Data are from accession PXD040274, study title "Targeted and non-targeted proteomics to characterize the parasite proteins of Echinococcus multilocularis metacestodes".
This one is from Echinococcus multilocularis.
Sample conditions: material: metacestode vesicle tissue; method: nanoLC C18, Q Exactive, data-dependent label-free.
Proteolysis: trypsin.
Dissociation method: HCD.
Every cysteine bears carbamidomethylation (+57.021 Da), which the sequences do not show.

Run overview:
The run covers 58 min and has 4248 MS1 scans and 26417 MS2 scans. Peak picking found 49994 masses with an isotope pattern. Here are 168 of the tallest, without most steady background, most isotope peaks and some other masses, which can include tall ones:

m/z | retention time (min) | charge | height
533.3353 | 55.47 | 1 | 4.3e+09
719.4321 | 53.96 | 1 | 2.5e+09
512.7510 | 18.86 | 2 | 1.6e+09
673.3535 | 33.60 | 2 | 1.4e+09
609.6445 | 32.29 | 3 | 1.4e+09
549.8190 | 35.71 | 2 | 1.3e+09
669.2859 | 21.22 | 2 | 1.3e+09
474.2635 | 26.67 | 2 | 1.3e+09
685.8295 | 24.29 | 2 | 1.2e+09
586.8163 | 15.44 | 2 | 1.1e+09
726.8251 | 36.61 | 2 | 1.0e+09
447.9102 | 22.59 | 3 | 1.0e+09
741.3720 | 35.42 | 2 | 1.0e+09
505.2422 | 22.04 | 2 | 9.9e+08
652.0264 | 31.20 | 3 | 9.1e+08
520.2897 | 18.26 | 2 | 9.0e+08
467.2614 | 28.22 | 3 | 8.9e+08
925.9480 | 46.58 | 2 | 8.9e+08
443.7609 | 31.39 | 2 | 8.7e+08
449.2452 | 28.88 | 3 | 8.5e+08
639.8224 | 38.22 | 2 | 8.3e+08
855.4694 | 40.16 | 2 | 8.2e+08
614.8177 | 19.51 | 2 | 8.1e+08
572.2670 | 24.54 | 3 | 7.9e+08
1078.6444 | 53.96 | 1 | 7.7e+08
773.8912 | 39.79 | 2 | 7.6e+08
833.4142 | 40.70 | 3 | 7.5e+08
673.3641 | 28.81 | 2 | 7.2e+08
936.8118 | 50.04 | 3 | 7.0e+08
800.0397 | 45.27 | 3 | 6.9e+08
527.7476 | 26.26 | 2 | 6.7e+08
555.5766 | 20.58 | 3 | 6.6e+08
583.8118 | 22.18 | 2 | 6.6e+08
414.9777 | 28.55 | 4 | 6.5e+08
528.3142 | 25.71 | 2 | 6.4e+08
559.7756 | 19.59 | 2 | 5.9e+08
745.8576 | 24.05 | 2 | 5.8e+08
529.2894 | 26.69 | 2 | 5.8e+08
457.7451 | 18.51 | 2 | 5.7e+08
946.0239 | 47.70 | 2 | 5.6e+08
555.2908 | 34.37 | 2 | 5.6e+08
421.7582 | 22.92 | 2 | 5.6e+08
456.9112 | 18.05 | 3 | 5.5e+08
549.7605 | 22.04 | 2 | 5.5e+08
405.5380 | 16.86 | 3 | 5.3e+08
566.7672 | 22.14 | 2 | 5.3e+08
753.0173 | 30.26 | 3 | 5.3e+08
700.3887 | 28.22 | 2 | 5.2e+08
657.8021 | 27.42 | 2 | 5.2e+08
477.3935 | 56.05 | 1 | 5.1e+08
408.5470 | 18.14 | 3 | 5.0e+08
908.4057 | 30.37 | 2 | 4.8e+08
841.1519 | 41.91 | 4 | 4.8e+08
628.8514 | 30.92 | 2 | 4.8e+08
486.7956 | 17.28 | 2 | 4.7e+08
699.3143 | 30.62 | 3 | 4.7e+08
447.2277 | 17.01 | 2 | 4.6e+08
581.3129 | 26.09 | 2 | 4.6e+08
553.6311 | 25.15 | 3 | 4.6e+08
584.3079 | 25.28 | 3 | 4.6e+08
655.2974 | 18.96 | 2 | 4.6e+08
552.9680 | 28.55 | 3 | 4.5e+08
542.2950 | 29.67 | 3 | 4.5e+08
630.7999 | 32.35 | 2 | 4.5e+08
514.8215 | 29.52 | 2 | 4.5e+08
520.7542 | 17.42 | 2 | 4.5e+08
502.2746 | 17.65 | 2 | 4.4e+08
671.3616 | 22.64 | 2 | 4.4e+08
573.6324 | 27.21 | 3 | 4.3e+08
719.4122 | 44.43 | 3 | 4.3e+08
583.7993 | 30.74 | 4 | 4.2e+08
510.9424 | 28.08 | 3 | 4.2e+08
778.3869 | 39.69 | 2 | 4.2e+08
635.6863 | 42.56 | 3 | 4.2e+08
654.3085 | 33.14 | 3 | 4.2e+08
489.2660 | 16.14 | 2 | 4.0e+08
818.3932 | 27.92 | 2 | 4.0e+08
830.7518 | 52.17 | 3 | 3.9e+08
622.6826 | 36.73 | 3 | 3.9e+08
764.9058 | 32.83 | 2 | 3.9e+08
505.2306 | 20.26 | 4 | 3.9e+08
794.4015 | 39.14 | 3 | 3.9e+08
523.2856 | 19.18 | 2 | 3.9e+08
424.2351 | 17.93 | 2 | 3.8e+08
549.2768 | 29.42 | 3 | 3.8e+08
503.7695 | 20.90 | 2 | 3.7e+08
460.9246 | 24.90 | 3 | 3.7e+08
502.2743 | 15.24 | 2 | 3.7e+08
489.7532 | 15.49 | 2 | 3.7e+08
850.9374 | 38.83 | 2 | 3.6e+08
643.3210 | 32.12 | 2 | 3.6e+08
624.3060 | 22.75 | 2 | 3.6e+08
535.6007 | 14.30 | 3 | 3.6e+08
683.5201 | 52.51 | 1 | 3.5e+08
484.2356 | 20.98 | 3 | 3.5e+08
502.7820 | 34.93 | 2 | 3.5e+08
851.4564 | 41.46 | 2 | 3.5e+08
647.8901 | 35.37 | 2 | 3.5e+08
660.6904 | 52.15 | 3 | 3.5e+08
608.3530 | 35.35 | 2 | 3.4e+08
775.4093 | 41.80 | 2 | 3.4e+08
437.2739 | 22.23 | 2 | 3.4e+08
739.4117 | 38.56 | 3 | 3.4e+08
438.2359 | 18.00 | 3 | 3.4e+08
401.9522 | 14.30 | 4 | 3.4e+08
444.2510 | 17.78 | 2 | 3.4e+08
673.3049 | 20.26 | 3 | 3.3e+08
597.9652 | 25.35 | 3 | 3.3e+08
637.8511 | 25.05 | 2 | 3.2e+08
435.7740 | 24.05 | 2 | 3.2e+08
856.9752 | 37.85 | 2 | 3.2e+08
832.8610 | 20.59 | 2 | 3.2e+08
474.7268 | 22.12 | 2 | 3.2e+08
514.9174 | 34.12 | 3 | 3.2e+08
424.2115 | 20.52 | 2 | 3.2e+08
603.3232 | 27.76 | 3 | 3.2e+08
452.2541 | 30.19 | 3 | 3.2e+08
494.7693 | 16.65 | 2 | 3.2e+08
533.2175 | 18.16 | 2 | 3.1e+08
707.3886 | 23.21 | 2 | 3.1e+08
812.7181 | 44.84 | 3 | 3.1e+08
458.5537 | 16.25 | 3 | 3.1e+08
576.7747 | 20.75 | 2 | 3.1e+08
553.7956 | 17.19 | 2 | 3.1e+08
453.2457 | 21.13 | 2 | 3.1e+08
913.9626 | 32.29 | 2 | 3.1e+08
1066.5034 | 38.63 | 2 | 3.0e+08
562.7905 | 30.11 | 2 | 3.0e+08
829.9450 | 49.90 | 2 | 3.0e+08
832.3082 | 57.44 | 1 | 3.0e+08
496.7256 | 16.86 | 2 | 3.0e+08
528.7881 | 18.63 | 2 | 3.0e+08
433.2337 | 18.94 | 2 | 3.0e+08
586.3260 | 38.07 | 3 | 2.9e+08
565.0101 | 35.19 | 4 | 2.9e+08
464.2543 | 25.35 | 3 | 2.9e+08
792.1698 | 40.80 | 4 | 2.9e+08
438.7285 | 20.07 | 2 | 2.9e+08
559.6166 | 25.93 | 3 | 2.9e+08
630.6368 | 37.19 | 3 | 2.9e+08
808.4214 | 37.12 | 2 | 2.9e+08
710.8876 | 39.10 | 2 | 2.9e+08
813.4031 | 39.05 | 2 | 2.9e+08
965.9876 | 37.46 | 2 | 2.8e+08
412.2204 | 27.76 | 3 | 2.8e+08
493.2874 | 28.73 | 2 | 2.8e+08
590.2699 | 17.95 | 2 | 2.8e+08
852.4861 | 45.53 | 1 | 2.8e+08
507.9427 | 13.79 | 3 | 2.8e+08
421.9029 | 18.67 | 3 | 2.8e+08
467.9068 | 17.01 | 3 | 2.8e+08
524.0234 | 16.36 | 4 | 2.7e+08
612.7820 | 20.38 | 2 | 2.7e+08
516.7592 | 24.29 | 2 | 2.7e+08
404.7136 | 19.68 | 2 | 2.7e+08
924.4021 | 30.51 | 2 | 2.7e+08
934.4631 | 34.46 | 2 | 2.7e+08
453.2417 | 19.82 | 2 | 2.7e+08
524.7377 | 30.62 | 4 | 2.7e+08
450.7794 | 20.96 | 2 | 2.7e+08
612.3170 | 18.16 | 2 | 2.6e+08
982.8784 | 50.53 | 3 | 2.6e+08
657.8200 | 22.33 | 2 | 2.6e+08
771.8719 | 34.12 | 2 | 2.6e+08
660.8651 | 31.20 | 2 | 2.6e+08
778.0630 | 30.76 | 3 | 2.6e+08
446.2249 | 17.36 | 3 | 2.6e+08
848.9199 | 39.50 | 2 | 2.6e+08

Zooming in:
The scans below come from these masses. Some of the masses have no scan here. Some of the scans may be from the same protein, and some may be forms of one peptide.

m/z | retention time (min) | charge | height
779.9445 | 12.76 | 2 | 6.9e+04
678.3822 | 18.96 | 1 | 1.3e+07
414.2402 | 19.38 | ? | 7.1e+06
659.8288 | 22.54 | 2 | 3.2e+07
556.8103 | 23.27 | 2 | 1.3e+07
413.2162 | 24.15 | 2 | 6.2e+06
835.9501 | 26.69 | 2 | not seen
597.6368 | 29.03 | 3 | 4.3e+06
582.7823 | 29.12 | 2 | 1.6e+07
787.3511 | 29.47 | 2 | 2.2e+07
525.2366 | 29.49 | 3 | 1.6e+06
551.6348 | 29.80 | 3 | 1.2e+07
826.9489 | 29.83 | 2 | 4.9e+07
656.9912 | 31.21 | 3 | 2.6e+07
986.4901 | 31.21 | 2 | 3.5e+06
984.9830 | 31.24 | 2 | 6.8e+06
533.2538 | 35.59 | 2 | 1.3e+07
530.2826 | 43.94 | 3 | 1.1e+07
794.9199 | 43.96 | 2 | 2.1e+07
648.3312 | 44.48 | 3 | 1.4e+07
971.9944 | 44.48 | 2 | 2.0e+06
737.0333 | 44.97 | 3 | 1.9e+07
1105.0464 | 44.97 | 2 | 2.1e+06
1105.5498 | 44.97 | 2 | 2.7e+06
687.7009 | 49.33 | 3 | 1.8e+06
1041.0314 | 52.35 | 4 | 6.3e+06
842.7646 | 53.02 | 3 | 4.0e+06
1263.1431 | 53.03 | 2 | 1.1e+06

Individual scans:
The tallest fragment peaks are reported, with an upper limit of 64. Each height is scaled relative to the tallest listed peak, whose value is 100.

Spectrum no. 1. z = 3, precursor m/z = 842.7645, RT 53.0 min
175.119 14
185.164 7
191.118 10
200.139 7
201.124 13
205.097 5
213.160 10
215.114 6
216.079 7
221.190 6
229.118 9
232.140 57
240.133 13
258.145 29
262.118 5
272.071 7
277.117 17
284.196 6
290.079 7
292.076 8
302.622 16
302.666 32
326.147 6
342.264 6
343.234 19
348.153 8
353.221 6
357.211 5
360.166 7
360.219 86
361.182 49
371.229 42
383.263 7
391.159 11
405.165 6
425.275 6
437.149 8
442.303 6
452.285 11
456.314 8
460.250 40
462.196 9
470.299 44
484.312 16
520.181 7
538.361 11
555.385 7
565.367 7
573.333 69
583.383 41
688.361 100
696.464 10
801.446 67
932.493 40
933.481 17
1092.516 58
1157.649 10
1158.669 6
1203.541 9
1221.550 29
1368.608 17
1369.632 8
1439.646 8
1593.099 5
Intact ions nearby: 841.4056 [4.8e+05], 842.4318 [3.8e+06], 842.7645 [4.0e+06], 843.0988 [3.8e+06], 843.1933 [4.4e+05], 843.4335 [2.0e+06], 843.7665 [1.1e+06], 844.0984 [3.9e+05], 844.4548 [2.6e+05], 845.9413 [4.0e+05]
Candidate: ISGLLVIGGFEAFECMIDLVEGR picked at isotope +1
Match probability: 99%
Peak annotations: 175.119: y1 | 232.140: y2 | 361.182: y3 | 460.250: y4 | 573.333: y5 | 688.361: y6 | 801.446: y7 | 932.493: y8 | 1092.516: y9 | 1221.550: y10 | 1368.608: y11 | 1439.646: y12 | 201.124: b2 | 258.145: b3 | 371.229: b4 | 484.312: b5 | 583.383: b6 | 696.464: b7 | 1157.649: b12 | 215.114: y2-NH3 | 1203.541: y10-H2O | 240.133: b3-H2O | 353.221: b4-H2O | 565.367: b6-H2O | 343.234: a4 | 456.314: a5 | 555.385: a6 | 185.164: int LV-CO | 205.097: int GF | 213.160: int LV | 229.118: int ID | 262.118: int GGF | 272.071: int EC-H2O | 277.117: int FE | 284.196: int GLL | 290.079: int EC | 292.076: int CM | 348.153: int FEA | 383.263: int GLLV | 391.159: int GGFE | 437.149: int FEC

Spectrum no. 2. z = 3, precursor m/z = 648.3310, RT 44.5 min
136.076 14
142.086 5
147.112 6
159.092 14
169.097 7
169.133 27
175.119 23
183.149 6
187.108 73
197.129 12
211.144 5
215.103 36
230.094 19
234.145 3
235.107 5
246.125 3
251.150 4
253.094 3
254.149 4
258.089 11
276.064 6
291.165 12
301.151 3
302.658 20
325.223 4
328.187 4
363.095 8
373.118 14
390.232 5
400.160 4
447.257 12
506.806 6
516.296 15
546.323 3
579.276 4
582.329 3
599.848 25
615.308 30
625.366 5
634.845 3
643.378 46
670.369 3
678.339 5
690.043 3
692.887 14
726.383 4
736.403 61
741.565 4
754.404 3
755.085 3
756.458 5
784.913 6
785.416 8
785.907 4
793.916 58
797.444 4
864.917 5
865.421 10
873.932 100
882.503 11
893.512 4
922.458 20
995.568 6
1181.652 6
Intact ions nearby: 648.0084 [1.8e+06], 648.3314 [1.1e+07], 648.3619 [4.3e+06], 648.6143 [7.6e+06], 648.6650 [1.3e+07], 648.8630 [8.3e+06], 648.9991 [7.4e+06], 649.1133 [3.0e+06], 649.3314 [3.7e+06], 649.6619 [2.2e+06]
Candidate: VPCDSWWLNLRPLMR
Match probability: 99%
Peak annotations: 175.119: y1 | 516.296: y4 | 506.806: y8++ | 599.848: y9++ | 692.887: y10++ | 736.403: y11++ | 793.916: y12++ | 873.932: y13++ | 922.458: y14++ | 615.308: y14+++ | 197.129: b2 | 328.187: y5-NH3++ | 882.503: y7-NH3 | 1181.652: y9-NH3 | 784.913: y12-H2O++ | 865.421: y13-NH3++ | 169.133: a2 | 183.149: int PL-CO | 211.144: int PL | 230.094: int PC-CO | 258.089: int PC | 276.064: int CD | 363.095: int CDS | 373.118: int PCD | 159.092: imm(W) | 785.416: y12-H2O++ M+1
Probable co-eluting peptide: DVLPVKEQLTQALFDHIPVGVGSK [z=4] - 147.112: y1 | 215.103: b2 | 234.145: y2 | 291.165: y3 | 390.232: y4 | 447.257: y5 | 546.323: y6 | 643.378: y7 | 756.458: y8

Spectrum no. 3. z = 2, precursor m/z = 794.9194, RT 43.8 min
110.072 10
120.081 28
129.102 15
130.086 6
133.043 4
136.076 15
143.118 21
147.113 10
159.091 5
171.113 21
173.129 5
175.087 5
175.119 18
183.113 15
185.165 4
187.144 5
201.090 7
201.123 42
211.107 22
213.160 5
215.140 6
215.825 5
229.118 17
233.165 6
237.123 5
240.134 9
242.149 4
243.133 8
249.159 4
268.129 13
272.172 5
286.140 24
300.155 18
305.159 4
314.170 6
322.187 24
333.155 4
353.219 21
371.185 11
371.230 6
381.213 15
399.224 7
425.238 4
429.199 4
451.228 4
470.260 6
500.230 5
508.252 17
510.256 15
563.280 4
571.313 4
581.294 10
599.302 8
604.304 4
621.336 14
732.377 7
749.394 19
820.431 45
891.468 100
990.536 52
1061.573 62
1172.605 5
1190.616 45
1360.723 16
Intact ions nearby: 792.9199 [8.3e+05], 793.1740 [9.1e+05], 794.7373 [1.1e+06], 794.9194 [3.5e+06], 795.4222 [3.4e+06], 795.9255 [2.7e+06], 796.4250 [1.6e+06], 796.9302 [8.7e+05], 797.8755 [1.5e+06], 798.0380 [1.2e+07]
Candidate: EVGLEAVAAQLGEFR
Match probability: 99%
Peak annotations: 175.119: y1 | 322.187: y2 | 451.228: y3 | 508.252: y4 | 621.336: y5 | 749.394: y6 | 820.431: y7 | 891.468: y8 | 990.536: y9 | 1061.573: y10 | 1190.616: y11 | 1360.723: y13 | 229.118: b2 | 286.140: b3 | 399.224: b4 | 599.302: b6 | 305.159: y2-NH3 | 604.304: y5-NH3 | 1172.605: y11-H2O | 211.107: b2-H2O | 268.129: b3-H2O | 381.213: b4-H2O | 510.256: b5-H2O | 581.294: b6-H2O | 201.123: a2 | 371.230: a4 | 143.118: int GL-CO | 171.113: int GL | 215.140: int LE-CO | 242.149: int QL | 243.133: int LE | 300.155: int GLE | 314.170: int LEA | 120.081: imm(F)

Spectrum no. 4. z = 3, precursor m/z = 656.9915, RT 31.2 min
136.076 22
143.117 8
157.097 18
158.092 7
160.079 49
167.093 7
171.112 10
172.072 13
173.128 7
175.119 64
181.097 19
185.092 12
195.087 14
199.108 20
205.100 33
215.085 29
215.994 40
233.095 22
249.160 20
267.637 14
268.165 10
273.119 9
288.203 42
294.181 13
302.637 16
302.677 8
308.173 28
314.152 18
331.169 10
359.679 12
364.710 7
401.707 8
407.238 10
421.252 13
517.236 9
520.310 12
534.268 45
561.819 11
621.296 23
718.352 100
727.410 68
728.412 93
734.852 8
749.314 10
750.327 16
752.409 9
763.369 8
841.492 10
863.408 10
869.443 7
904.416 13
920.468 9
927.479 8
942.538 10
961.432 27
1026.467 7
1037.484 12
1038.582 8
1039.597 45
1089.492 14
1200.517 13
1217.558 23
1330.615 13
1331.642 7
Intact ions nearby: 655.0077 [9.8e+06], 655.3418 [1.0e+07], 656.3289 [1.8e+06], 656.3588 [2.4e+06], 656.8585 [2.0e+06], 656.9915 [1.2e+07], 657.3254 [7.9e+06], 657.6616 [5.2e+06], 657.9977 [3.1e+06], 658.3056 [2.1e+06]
Candidate: MTVLGHIQQGGEPSPFDR
Match probability: 99%
Peak annotations: 175.119: y1 | 534.268: y4 | 267.637: y4++ | 621.296: y5 | 718.352: y6 | 359.679: y6++ | 904.416: y8 | 961.432: y9 | 1089.492: y10 | 1217.558: y11 | 1330.615: y12 | 233.095: b2 | 752.409: b7 | 158.092: y1-NH3 | 273.119: y2-NH3 | 517.236: y4-NH3 | 302.637: y5-NH3++ | 1200.517: y11-NH3 | 215.085: b2-H2O | 314.152: b3-H2O | 1331.642: b13-NH3 | 205.100: a2 | 143.117: int LG-CO | 157.097: int PS-CO | 167.093: int GH-CO | 171.112: int LG | 185.092: int PS | 195.087: int GH | 308.173: int LGH | 407.238: int VLGH

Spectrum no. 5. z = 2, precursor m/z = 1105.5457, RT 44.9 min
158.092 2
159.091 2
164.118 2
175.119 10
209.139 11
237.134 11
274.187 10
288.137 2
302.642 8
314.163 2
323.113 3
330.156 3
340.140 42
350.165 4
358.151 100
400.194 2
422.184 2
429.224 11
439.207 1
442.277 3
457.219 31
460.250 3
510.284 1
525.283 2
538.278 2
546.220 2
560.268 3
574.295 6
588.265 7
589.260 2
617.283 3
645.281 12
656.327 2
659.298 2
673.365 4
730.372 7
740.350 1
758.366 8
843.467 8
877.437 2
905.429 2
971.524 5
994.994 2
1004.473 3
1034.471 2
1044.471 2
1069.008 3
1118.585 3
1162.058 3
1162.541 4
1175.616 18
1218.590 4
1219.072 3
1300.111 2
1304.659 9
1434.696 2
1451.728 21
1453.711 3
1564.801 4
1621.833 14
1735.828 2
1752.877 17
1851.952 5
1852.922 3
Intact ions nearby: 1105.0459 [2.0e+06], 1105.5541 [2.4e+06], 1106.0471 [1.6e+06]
Candidate: GYHVMGIFEGFQGLVNGEVR picked at isotope +1
Match probability: 99%
Peak annotations: 175.119: y1 | 274.187: y2 | 460.250: y4 | 574.295: y5 | 673.365: y6 | 843.467: y8 | 971.524: y9 | 1118.585: y10 | 1175.616: y11 | 1304.659: y12 | 1451.728: y13 | 1564.801: y14 | 1621.833: y15 | 1752.877: y16 | 1851.952: y17 | 994.994: y18++ | 358.151: b3 | 457.219: b4 | 588.265: b5 | 645.281: b6 | 758.366: b7 | 905.429: b8 | 1034.471: b9 | 158.092: y1-NH3 | 1434.696: y13-NH3 | 1735.828: y16-NH3 | 340.140: b3-H2O | 439.207: b4-H2O | 740.350: b7-H2O | 330.156: a3 | 429.224: a4 | 560.268: a5 | 617.283: a6 | 730.372: a7 | 877.437: a8 | 209.139: int HV-CO | 237.134: int HV | 288.137: int VMG

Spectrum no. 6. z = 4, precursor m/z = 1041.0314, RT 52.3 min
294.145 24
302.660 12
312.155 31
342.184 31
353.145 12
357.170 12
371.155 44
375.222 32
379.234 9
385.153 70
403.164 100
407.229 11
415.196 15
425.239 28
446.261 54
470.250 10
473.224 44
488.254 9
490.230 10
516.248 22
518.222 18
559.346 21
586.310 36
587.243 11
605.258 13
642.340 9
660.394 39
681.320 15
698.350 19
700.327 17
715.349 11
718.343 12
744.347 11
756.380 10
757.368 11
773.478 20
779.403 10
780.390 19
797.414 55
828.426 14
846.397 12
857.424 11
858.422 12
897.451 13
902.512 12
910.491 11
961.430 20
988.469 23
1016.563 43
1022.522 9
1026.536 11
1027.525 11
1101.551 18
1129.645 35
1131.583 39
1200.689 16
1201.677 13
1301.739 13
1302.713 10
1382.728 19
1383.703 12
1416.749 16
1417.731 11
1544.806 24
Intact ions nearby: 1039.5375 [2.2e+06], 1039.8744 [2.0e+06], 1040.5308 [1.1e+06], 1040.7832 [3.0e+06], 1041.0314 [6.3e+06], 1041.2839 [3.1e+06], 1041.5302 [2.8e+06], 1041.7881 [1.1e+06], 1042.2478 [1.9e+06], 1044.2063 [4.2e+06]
Candidate: ELCIPMIMIPATISNNVPGTDFSLGADTALNEITLAIDK picked at isotope +2
Match probability: 85%
Close rivals: ELCIPMIMIPATISN(deam)NVPGTDFSLGADTALNEITLAIDK picked at isotope +1 - 5%; ELCIPMIMIPATISNN(deam)VPGTDFSLGADTALNEITLAIDK picked at isotope +1 - 5%
Either deamidation, or the instrument picked a heavier isotope.
Peak annotations (first sequence): 375.222: y3 | 446.261: y4 | 559.346: y5 | 660.394: y6 | 773.478: y7 | 902.512: y8 | 1016.563: y9 | 1129.645: y10 | 1200.689: y11 | 1301.739: y12 | 1416.749: y13 | 1544.806: y15 | 1131.583: y22++ | 403.164: b3 | 516.248: b4 | 744.347: b6 | 857.424: b7 | 988.469: b8 | 1101.551: b9 | 385.153: b3-H2O | 488.254: a4 | 342.184: int IPM | 371.155: int PGTD | 415.196: int SNNV | 473.224: int PMIM | 518.222: int PGTDF | 586.310: int PMIMI | 605.258: int PGTDFS | 858.422: b7 M+1

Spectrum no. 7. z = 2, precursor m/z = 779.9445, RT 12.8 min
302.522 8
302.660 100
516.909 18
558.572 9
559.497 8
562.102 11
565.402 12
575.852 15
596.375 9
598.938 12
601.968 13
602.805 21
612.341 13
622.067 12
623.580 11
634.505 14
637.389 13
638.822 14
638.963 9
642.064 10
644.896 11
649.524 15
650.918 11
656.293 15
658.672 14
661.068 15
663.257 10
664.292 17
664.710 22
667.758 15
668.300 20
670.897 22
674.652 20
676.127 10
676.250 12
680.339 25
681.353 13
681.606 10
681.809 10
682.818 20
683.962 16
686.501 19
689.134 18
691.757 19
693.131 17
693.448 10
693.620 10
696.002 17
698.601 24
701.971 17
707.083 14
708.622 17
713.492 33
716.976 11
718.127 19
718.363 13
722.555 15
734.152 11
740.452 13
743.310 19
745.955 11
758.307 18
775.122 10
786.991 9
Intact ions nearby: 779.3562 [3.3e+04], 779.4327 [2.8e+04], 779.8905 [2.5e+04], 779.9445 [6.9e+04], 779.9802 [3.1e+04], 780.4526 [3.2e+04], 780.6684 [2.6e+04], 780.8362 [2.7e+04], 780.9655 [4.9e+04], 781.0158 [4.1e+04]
Candidate: AKM(ox)ASNVQRGLVLR
Match probability: 50%
Peak annotations: 713.492: y6 | 718.363: b7

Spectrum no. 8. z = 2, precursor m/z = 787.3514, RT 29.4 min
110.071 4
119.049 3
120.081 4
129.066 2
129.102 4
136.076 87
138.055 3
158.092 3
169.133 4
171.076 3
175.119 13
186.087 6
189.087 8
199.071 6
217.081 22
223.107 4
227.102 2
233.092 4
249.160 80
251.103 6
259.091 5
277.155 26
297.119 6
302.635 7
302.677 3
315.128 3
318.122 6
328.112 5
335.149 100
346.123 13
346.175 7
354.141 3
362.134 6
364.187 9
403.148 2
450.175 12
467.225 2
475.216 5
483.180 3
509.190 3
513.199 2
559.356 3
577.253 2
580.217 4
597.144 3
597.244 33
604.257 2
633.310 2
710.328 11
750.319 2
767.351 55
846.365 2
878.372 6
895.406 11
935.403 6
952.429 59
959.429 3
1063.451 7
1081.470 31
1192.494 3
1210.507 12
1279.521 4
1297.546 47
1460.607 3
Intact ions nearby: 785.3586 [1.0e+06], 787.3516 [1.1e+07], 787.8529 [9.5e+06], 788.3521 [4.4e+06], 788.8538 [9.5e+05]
Candidate: LYSEEGQGIFDCR
Match probability: 99%
Peak annotations: 175.119: y1 | 335.149: y2 | 450.175: y3 | 597.244: y4 | 710.328: y5 | 767.351: y6 | 895.406: y7 | 952.429: y8 | 1081.470: y9 | 1210.507: y10 | 1297.546: y11 | 1460.607: y12 | 277.155: b2 | 364.187: b3 | 158.092: y1-NH3 | 318.122: y2-NH3 | 580.217: y4-NH3 | 750.319: y6-NH3 | 878.372: y7-NH3 | 935.403: y8-NH3 | 1063.451: y9-H2O | 1192.494: y10-H2O | 346.175: b3-H2O | 475.216: b4-H2O | 604.257: b5-H2O | 846.365: b8-H2O | 249.160: a2 | 186.087: int GQ | 189.087: int SE-CO | 199.071: int SE-H2O | 217.081: int SE | 223.107: int YS-CO | 233.092: int YS-H2O | 251.103: int YS | 259.091: int EE | 297.119: int EGQ-H2O | 315.128: int EGQ | 328.112: int SEE-H2O | 346.123: int SEE | 403.148: int SEEG | 509.190: int YSEE | 120.081: imm(F) | 136.076: imm(Y)

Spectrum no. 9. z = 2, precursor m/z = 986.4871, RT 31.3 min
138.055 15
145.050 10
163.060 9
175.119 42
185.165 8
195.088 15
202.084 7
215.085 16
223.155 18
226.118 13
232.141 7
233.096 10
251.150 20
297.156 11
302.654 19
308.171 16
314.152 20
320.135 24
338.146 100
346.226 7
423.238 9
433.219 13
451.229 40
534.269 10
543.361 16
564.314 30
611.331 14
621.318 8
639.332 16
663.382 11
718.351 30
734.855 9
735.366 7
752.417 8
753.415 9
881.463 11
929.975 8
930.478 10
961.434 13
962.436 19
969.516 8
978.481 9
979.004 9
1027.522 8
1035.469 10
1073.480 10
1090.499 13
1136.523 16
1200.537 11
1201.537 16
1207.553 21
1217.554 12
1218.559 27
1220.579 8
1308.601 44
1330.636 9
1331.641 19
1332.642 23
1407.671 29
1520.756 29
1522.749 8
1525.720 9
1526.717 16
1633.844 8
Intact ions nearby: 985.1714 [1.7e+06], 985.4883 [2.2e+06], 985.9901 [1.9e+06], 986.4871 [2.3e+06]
Candidate: MTVLGHIQQGGEPSPFDR picked at isotope +3
Match probability: 90%
Peak annotations: 175.119: y1 | 534.269: y4 | 718.351: y6 | 961.434: y9 | 1217.554: y11 | 1330.636: y12 | 233.096: b2 | 639.332: b6 | 752.417: b7 | 1200.537: y11-NH3 | 215.085: b2-H2O | 314.152: b3-H2O | 621.318: b6-H2O | 1331.641: b13-NH3 | 611.331: a6 | 308.171: int LGH | 753.415: b7 M+1 | 962.436: y9 M+1 | 1201.537: y11-NH3 M+1 | 1218.559: y11 M+1 | 1332.642: b13-NH3 M+1
Probable co-eluting peptide: EAHILVTATGCCDVIVGR [z=2] - 232.141: y2 | 338.146: b3 | 451.229: b4 | 543.361: y5 | 564.314: b5 | 663.382: b6 | 1035.469: y9 | 1136.523: y10 | 1207.553: y11 | 1308.601: y12 | 1407.671: y13 | 1520.756: y14 | 1633.844: y15

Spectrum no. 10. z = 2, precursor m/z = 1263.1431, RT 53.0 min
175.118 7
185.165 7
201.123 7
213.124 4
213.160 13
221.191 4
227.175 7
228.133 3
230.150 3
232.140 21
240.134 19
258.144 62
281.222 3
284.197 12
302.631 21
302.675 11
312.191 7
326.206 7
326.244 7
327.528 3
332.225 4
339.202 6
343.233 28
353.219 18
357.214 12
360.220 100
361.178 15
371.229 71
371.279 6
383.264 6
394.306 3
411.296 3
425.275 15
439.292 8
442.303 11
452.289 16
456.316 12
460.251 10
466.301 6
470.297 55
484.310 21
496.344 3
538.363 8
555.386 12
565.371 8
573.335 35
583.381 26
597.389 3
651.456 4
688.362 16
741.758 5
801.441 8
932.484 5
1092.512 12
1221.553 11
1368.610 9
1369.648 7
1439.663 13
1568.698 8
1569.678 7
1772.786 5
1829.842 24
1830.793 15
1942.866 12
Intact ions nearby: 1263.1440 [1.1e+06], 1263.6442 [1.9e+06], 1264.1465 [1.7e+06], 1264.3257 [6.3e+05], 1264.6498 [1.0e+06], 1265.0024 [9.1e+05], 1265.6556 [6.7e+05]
Candidate: ISGLLVIGGFEAFECMIDLVEGR
Match probability: 99%
Peak annotations: 175.118: y1 | 232.140: y2 | 361.178: y3 | 460.251: y4 | 573.335: y5 | 688.362: y6 | 801.441: y7 | 932.484: y8 | 1092.512: y9 | 1221.553: y10 | 1368.610: y11 | 1439.663: y12 | 1568.698: y13 | 1772.786: y15 | 1829.842: y16 | 201.123: b2 | 258.144: b3 | 371.229: b4 | 484.310: b5 | 583.381: b6 | 240.134: b3-H2O | 353.219: b4-H2O | 466.301: b5-H2O | 565.371: b6-H2O | 230.150: a3 | 343.233: a4 | 456.316: a5 | 555.386: a6 | 185.165: int LV-CO | 213.160: int LV | 227.175: int LL | 228.133: int IGG | 284.197: int GLL | 326.244: int LLV | 383.264: int GLLV

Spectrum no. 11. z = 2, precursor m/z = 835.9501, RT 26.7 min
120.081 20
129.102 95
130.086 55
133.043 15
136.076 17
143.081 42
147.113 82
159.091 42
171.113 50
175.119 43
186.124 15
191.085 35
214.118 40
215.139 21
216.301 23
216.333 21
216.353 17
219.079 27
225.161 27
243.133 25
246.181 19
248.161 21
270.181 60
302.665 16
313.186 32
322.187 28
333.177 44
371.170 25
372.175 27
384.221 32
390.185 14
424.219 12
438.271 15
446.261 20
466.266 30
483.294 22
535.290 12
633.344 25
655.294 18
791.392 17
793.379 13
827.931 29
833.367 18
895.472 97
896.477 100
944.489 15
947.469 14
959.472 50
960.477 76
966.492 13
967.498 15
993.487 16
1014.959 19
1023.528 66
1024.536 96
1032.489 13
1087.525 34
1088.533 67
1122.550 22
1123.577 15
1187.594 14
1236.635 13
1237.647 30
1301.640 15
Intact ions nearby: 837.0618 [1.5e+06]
Candidate: VAVVNVGAPAGGVNAAM(ox)R picked at isotope +2
Match probability: 90%
Peak annotations: 175.119: y1 | 791.392: y8 | 959.472: y10 | 1087.525: y12 | 171.113: b2 | 270.181: b3 | 483.294: b5 | 895.472: y10-CH4SO | 1023.528: y12-CH4SO | 466.266: b5-NH3 | 896.477: y10-CH4SO M+1 | 960.477: y10 M+1 | 1024.536: y12-CH4SO M+1 | 1088.533: y12 M+1

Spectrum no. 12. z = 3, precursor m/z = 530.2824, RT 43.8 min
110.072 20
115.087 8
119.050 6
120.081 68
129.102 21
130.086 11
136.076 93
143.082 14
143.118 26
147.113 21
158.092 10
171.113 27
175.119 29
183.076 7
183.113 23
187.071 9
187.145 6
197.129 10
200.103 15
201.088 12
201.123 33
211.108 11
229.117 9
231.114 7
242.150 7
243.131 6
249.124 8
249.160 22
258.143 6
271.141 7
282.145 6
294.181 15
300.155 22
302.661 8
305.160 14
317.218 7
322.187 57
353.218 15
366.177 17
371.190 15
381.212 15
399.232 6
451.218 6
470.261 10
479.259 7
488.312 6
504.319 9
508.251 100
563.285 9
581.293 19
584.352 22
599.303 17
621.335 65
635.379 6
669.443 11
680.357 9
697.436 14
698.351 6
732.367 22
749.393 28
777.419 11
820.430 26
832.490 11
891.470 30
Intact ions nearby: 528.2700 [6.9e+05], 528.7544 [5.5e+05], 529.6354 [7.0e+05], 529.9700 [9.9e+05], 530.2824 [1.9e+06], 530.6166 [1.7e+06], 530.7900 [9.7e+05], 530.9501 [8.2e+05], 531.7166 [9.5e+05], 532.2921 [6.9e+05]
Same neutral mass as scan 3, in a different charge state and at about the same time. Shared peaks include that scan's b6, y1, y2, y4, y5, y6, y7 and y8.
Candidate: EVGLEAVAAQLGEFR
Match probability: 99%
Peak annotations: 175.119: y1 | 322.187: y2 | 508.251: y4 | 621.335: y5 | 749.393: y6 | 820.430: y7 | 891.470: y8 | 229.117: b2 | 599.303: b6 | 158.092: y1-NH3 | 305.160: y2-NH3 | 302.661: y5-NH3++ | 732.367: y6-NH3 | 211.108: b2-H2O | 381.212: b4-H2O | 581.293: b6-H2O | 680.357: b7-H2O | 201.123: a2 | 258.143: a3 | 115.087: int AA-CO | 143.082: int AA | 143.118: int GL-CO | 171.113: int GL | 183.076: int EA-H2O | 187.071: int GE | 200.103: int AQ | 201.088: int EA | 242.150: int QL | 243.131: int LE | 271.141: int AAQ | 282.145: int GLE-H2O | 300.155: int GLE | 371.190: int GLEA | 120.081: imm(F)
Probable co-eluting peptide: RIVSQLLTLMDGLK [z=3] - 147.113: y1 | 317.218: y3 | 563.285: y5 | 584.352: b5 | 697.436: b6 | 777.419: y7

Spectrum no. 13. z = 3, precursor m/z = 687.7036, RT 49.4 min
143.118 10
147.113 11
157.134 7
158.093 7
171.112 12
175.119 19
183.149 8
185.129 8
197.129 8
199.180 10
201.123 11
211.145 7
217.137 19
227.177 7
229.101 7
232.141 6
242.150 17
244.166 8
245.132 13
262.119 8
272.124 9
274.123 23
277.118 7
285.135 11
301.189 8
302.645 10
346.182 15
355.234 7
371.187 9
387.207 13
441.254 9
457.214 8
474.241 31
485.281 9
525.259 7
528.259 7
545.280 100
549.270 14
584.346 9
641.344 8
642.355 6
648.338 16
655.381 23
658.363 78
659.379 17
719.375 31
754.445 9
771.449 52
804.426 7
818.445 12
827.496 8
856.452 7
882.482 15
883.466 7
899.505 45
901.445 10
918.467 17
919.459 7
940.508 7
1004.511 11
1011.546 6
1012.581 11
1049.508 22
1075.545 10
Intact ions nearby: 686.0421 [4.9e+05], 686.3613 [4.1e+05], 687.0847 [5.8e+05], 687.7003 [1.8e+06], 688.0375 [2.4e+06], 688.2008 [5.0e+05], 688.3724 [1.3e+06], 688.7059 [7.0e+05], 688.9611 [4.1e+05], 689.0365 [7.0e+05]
Candidate: LGLSSQAFNMLQLLAQNGR
Match probability: 99%
Peak annotations: 175.119: y1 | 232.141: y2 | 346.182: y3 | 474.241: y4 | 545.280: y5 | 658.363: y6 | 771.449: y7 | 899.505: y8 | 1012.581: y9 | 171.112: b2 | 804.426: b8 | 918.467: b9 | 1049.508: b10 | 158.093: y1-NH3 | 457.214: y4-NH3 | 528.259: y5-NH3 | 641.344: y6-NH3 | 882.482: y8-NH3 | 901.445: b9-NH3 | 143.118: a2 | 157.134: int LA-CO | 185.129: int LA | 199.180: int LL-CO | 201.123: int LS | 217.137: int ML-CO | 227.177: int LL | 242.150: int LQ | 245.132: int ML | 262.119: int FN | 355.234: int LQL

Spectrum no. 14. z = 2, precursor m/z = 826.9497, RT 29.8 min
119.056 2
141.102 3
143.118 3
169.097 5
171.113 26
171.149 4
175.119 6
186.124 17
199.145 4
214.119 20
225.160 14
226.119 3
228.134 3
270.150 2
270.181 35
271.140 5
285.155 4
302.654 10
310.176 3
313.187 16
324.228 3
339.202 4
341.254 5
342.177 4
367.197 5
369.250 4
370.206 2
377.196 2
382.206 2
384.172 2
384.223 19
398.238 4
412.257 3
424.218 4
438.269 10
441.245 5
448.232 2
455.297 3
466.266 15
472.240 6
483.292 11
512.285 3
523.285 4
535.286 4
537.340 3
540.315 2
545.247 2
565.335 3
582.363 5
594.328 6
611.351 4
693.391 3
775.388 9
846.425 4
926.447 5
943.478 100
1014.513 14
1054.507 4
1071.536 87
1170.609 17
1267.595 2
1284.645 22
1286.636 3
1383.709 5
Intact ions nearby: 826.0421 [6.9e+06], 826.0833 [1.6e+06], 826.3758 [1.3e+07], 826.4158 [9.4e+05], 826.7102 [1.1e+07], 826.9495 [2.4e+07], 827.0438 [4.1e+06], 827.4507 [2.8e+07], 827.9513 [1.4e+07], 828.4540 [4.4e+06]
Candidate: VAVVNVGAPAGGVNAAMR
Match probability: 99%
Peak annotations: 175.119: y1 | 377.196: y3 | 448.232: y4 | 775.388: y8 | 846.425: y9 | 943.478: y10 | 472.240: y10++ | 1014.513: y11 | 1071.536: y12 | 1170.609: y13 | 1284.645: y14 | 1383.709: y15 | 171.113: b2 | 270.181: b3 | 369.250: b4 | 483.292: b5 | 582.363: b6 | 545.247: y5-NH3 | 926.447: y10-NH3 | 1054.507: y12-NH3 | 466.266: b5-NH3 | 565.335: b6-NH3 | 693.391: b8-NH3 | 143.118: a2 | 341.254: a4 | 455.297: a5 | 141.102: int AP-CO | 169.097: int AP | 171.149: int VV-CO | 186.124: int VN-CO | 199.145: int VV | 214.119: int VN | 226.119: int GAP | 228.134: int VGA | 271.140: int NVG | 285.155: int VNA | 313.187: int VVN | 342.177: int NVGA | 370.206: int VNVG | 382.206: int PAGGV | 384.223: int AVVN | 412.257: int VVNV

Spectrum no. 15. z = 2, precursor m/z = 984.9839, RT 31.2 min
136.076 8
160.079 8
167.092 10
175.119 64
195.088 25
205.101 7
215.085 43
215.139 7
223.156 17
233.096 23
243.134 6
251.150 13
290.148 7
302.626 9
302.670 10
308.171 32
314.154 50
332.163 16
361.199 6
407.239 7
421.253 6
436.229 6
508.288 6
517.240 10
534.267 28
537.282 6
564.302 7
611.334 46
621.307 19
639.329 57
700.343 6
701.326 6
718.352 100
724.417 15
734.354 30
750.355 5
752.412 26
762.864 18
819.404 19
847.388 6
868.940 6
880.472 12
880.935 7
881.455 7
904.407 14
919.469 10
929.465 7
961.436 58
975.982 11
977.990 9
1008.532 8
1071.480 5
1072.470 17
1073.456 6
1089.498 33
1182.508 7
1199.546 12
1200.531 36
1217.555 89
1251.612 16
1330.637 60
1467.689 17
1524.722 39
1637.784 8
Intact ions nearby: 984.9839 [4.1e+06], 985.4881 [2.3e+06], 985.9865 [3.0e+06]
Same neutral mass as scan 4, in a different charge state and at about the same time. Shared peaks include that scan's y1, y4, y6, y8, y9, y10, y11 and y12.
Candidate: MTVLGHIQQGGEPSPFDR
Match probability: 99%
Peak annotations: 175.119: y1 | 290.148: y2 | 534.267: y4 | 718.352: y6 | 847.388: y7 | 904.407: y8 | 961.436: y9 | 1089.498: y10 | 1217.555: y11 | 1330.637: y12 | 1467.689: y13 | 734.354: y13++ | 1524.722: y14 | 762.864: y14++ | 819.404: y15++ | 868.940: y16++ | 919.469: y17++ | 233.096: b2 | 332.163: b3 | 639.329: b6 | 752.412: b7 | 880.472: b8 | 1008.532: b9 | 1251.612: b12 | 517.240: y4-NH3 | 700.343: y6-H2O | 701.326: y6-NH3 | 1071.480: y10-H2O | 1072.470: y10-NH3 | 1199.546: y11-H2O | 1200.531: y11-NH3 | 215.085: b2-H2O | 314.154: b3-H2O | 205.101: a2 | 611.334: a6 | 724.417: a7 | 975.982: precursor-H2O++ | 167.092: int GH-CO | 195.088: int GH | 223.156: int HI-CO | 251.150: int HI | 308.171: int LGH | 407.239: int VLGH | 421.253: int LGHI | 436.229: int GHIQ

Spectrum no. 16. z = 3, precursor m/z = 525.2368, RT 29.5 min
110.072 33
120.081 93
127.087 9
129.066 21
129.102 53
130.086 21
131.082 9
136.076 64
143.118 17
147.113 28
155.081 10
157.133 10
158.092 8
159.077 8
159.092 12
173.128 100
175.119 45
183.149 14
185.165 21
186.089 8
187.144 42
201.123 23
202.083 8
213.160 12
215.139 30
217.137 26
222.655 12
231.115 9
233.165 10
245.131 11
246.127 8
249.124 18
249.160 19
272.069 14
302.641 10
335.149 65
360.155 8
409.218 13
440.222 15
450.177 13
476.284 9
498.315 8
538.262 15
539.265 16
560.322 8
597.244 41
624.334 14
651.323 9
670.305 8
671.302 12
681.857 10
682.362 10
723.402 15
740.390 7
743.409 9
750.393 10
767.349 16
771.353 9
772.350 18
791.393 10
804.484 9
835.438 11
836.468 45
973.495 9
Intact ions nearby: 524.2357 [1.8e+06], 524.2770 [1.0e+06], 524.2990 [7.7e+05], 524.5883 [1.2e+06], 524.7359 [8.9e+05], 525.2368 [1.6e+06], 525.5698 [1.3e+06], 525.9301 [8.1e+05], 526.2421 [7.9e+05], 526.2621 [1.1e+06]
The same neutral mass as scan 8, in a different charge state and at about the same time. Shared peaks include scan 8's y1, y2, y3, y4 and y6.
Candidate: LYSEEGQGIFDCR
Match probability: 90%
Peak annotations: 175.119: y1 | 335.149: y2 | 450.177: y3 | 597.244: y4 | 767.349: y6 | 158.092: y1-NH3 | 249.160: a2 | 120.081: imm(F) | 136.076: imm(Y)

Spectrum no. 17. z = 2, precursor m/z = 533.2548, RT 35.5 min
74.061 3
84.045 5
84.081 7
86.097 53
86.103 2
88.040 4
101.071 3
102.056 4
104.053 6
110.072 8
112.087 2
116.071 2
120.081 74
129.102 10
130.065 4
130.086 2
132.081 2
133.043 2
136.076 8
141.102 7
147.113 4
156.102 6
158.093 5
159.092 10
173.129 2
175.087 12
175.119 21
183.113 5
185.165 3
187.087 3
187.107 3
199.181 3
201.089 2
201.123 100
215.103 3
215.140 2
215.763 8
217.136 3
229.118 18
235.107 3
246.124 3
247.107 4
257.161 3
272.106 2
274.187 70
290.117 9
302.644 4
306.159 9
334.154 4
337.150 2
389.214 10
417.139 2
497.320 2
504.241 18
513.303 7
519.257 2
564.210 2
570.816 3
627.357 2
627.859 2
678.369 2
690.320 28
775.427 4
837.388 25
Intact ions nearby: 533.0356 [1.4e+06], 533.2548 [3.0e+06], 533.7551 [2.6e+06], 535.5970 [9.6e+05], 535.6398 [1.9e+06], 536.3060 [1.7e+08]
Candidate: DIFWDDVR
Match probability: 99%
Peak annotations: 175.119: y1 | 274.187: y2 | 389.214: y3 | 504.241: y4 | 690.320: y5 | 837.388: y6 | 229.118: b2 | 158.093: y1-NH3 | 257.161: y2-NH3 | 337.150: y5-NH3++ | 88.040: a1 | 201.123: a2 | 187.107: int DV-CO | 215.103: int DV | 306.159: int FW-CO | 334.154: int FW | 417.139: int WDD | 564.210: int FWDD | 86.097: imm(L/I) | 112.087: imm(R-NH3) | 120.081: imm(F) | 159.092: imm(W)

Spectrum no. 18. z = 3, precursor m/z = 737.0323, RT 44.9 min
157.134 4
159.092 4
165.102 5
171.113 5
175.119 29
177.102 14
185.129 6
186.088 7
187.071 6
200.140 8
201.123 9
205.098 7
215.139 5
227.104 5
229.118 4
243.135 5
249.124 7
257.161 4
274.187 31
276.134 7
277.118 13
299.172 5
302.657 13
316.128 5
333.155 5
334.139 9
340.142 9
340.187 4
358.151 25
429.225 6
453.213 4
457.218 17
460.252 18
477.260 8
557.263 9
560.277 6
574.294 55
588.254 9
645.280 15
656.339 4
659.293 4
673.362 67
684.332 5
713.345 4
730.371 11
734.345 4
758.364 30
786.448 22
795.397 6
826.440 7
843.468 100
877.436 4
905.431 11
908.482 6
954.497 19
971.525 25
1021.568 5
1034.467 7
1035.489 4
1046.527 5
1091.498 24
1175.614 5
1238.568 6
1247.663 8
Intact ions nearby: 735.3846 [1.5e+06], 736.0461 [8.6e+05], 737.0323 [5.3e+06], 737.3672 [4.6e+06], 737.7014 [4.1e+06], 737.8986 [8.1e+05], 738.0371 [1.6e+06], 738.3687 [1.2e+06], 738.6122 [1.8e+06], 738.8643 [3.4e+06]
Candidate: GYHVMGIFEGFQGLVNGEVR
Match probability: 99%
Peak annotations: 175.119: y1 | 274.187: y2 | 460.252: y4 | 574.294: y5 | 673.362: y6 | 786.448: y7 | 843.468: y8 | 971.525: y9 | 1175.614: y11 | 358.151: b3 | 457.218: b4 | 588.254: b5 | 645.280: b6 | 758.364: b7 | 905.431: b8 | 1034.467: b9 | 1091.498: b10 | 1238.568: b11 | 257.161: y2-NH3 | 557.263: y5-NH3 | 656.339: y6-NH3 | 826.440: y8-NH3 | 954.497: y9-NH3 | 477.260: y9-H2O++ | 340.142: b3-H2O | 429.225: a4 | 730.371: a7 | 877.436: a8 | 171.113: int GI | 177.102: int GF-CO | 186.088: int QG | 187.071: int EG | 201.123: int EV-CO | 205.098: int GF | 229.118: int EV | 249.124: int FE-CO | 276.134: int FQ | 277.118: int FE | 299.172: int QGL | 316.128: int FEG-H2O | 333.155: int GFQ | 334.139: int FEG

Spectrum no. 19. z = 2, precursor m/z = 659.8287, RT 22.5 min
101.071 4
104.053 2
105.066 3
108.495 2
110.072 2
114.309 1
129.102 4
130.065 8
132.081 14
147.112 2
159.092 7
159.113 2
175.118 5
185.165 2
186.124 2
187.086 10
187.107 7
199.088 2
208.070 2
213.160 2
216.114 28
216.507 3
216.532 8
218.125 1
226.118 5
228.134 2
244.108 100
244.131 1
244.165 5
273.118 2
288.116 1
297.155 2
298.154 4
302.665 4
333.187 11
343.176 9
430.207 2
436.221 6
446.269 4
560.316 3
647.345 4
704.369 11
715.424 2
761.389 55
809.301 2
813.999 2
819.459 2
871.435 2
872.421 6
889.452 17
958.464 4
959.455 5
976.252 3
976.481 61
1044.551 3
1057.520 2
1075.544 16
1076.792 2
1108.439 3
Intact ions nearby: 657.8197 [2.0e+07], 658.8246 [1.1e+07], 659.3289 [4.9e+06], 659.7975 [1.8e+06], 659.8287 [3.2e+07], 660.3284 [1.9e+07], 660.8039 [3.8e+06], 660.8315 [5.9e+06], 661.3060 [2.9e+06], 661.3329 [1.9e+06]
Candidate: GWVSQGGSNLGTR
Match probability: 99%
Peak annotations: 175.118: y1 | 333.187: y3 | 446.269: y4 | 560.316: y5 | 647.345: y6 | 704.369: y7 | 761.389: y8 | 889.452: y9 | 976.481: y10 | 1075.544: y11 | 244.108: b2 | 343.176: b3 | 430.207: b4 | 871.435: y9-H2O | 872.421: y9-NH3 | 436.221: y9-H2O++ | 958.464: y10-H2O | 959.455: y10-NH3 | 216.114: a2 | 159.113: int VS-CO | 187.107: int VS | 228.134: int NL | 273.118: int SQG | 101.071: imm(Q) | 159.092: imm(W)

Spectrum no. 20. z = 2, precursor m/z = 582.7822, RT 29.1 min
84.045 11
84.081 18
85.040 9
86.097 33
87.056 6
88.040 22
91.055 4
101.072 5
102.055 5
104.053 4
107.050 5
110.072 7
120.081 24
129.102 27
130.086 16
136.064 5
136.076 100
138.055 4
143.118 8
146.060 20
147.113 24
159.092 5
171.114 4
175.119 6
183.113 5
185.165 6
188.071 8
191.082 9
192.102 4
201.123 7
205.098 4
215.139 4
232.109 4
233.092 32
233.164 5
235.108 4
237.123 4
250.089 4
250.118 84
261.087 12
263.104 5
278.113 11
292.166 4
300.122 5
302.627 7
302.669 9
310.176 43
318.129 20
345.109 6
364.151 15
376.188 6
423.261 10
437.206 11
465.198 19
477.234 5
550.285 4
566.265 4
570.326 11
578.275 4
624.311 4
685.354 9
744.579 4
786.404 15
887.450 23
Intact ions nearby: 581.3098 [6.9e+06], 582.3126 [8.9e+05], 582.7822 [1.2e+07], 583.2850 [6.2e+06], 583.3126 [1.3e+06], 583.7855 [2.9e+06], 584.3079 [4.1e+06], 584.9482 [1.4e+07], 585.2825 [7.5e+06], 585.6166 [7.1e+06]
Candidate: NYTTDFIYK
Match probability: 99%
Peak annotations: 147.113: y1 | 310.176: y2 | 423.261: y3 | 570.326: y4 | 685.354: y5 | 786.404: y6 | 887.450: y7 | 278.113: b2 | 129.102: y1-H2O | 130.086: y1-NH3 | 292.166: y2-H2O | 261.087: b2-NH3 | 87.056: a1 | 250.118: a2 | 235.108: int DF-CO | 263.104: int DF | 300.122: int TTD-H2O | 318.129: int TTD | 364.151: int TDF | 376.188: int DFI | 465.198: int TTDF | 477.234: int TDFI | 84.081: imm(K-NH3) | 86.097: imm(L/I) | 88.040: imm(D) | 120.081: imm(F) | 136.076: imm(Y)

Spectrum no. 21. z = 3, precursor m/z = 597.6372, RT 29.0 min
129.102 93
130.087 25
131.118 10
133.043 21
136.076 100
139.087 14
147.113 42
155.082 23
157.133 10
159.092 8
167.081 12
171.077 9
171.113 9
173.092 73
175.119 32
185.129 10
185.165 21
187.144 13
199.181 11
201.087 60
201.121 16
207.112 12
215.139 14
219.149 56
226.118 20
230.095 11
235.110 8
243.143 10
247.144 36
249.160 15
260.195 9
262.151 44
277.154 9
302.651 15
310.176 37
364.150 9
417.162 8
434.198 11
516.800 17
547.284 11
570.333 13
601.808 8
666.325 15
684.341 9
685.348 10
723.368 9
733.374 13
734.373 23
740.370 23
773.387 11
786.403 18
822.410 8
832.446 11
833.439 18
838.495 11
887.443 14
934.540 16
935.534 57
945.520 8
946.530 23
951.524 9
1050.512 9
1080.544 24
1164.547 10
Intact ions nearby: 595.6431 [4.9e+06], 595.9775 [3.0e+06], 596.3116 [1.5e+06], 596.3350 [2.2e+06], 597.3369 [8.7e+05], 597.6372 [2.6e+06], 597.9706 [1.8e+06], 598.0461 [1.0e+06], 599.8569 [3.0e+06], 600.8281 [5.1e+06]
Relative to scan 20, this peptide measures about 626.34 Da heavier. Recurring here: that scan's y1, y2, y4, y5, y6 and y7.
Candidate: AELANKNYTTDFIYK
Match probability: 99%
Peak annotations: 147.113: y1 | 310.176: y2 | 570.333: y4 | 685.348: y5 | 786.403: y6 | 887.443: y7 | 1050.512: y8 | 1164.547: y9 | 201.087: b2 | 129.102: y1-H2O | 130.087: y1-NH3 | 277.154: y4-NH3++ | 173.092: a2 | 364.150: int TDF | 136.076: imm(Y)

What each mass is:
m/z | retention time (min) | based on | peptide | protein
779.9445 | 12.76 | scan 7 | AKM(ox)ASNVQRGLVLR (only a guess) | ATP-dependent 6-phosphofructokinase (A0A068YG69), if the peptide is right
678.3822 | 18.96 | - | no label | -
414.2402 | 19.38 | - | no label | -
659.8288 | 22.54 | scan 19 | GWVSQGGSNLGTR | ATP-dependent 6-phosphofructokinase (A0A068YG69)
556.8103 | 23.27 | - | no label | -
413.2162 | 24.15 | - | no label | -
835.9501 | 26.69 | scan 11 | VAVVNVGAPAGGVNAAM(ox)R picked at isotope +2 | ATP-dependent 6-phosphofructokinase (A0A068YG69)
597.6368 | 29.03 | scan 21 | AELANKNYTTDFIYK | ATP-dependent 6-phosphofructokinase (A0A068YG69)
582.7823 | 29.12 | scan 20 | NYTTDFIYK | ATP-dependent 6-phosphofructokinase (A0A068YG69)
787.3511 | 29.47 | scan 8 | LYSEEGQGIFDCR | ATP-dependent 6-phosphofructokinase (A0A068YG69)
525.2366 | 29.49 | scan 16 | LYSEEGQGIFDCR | ATP-dependent 6-phosphofructokinase (A0A068YG69)
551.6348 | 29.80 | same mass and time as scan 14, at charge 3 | VAVVNVGAPAGGVNAAMR | ATP-dependent 6-phosphofructokinase (A0A068YG69)
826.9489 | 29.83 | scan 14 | VAVVNVGAPAGGVNAAMR | ATP-dependent 6-phosphofructokinase (A0A068YG69)
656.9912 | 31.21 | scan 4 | MTVLGHIQQGGEPSPFDR | ATP-dependent 6-phosphofructokinase (A0A068YG69)
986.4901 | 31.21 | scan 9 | MTVLGHIQQGGEPSPFDR picked at isotope +3 | ATP-dependent 6-phosphofructokinase (A0A068YG69)
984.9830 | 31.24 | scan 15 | MTVLGHIQQGGEPSPFDR | ATP-dependent 6-phosphofructokinase (A0A068YG69)
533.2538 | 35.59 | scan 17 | DIFWDDVR | ATP-dependent 6-phosphofructokinase (A0A068YG69)
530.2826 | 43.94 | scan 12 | EVGLEAVAAQLGEFR | ATP-dependent 6-phosphofructokinase (A0A068YG69)
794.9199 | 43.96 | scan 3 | EVGLEAVAAQLGEFR | ATP-dependent 6-phosphofructokinase (A0A068YG69)
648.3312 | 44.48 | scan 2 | VPCDSWWLNLRPLMR | ATP-dependent 6-phosphofructokinase (A0A068YG69)
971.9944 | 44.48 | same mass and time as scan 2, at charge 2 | VPCDSWWLNLRPLMR | ATP-dependent 6-phosphofructokinase (A0A068YG69)
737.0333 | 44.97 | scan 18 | GYHVMGIFEGFQGLVNGEVR | ATP-dependent 6-phosphofructokinase (A0A068YG69)
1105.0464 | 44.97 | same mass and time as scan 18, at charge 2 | GYHVMGIFEGFQGLVNGEVR | ATP-dependent 6-phosphofructokinase (A0A068YG69)
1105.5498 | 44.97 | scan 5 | GYHVMGIFEGFQGLVNGEVR picked at isotope +1 | ATP-dependent 6-phosphofructokinase (A0A068YG69)
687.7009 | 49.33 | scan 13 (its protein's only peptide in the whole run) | LGLSSQAFNMLQLLAQNGR | Oligomycin sensitivity conferral protein (A0A068Y9R0) (rests on one peptide)
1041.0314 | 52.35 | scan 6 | ELCIPMIMIPATISNNVPGTDFSLGADTALNEITLAIDK picked at isotope +2 | ATP-dependent 6-phosphofructokinase (A0A068YG69)
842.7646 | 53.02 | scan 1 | ISGLLVIGGFEAFECMIDLVEGR picked at isotope +1 | ATP-dependent 6-phosphofructokinase (A0A068YG69)
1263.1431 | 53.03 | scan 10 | ISGLLVIGGFEAFECMIDLVEGR | ATP-dependent 6-phosphofructokinase (A0A068YG69)

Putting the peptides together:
- Scans 1, 2, 3, 4, 5, 6, 8, 9, 10, 11, 12, 14, 15, 16, 17, 18, 19, 20 and 21: 12 peptides of ATP-dependent 6-phosphofructokinase (EmuJ_001128600, A0A068YG69). These scans cover residues 444-461, 471-511, 517-554, 559-597, 670-715 and 779-793 of its 814 residues. Scan 7 may belong here too.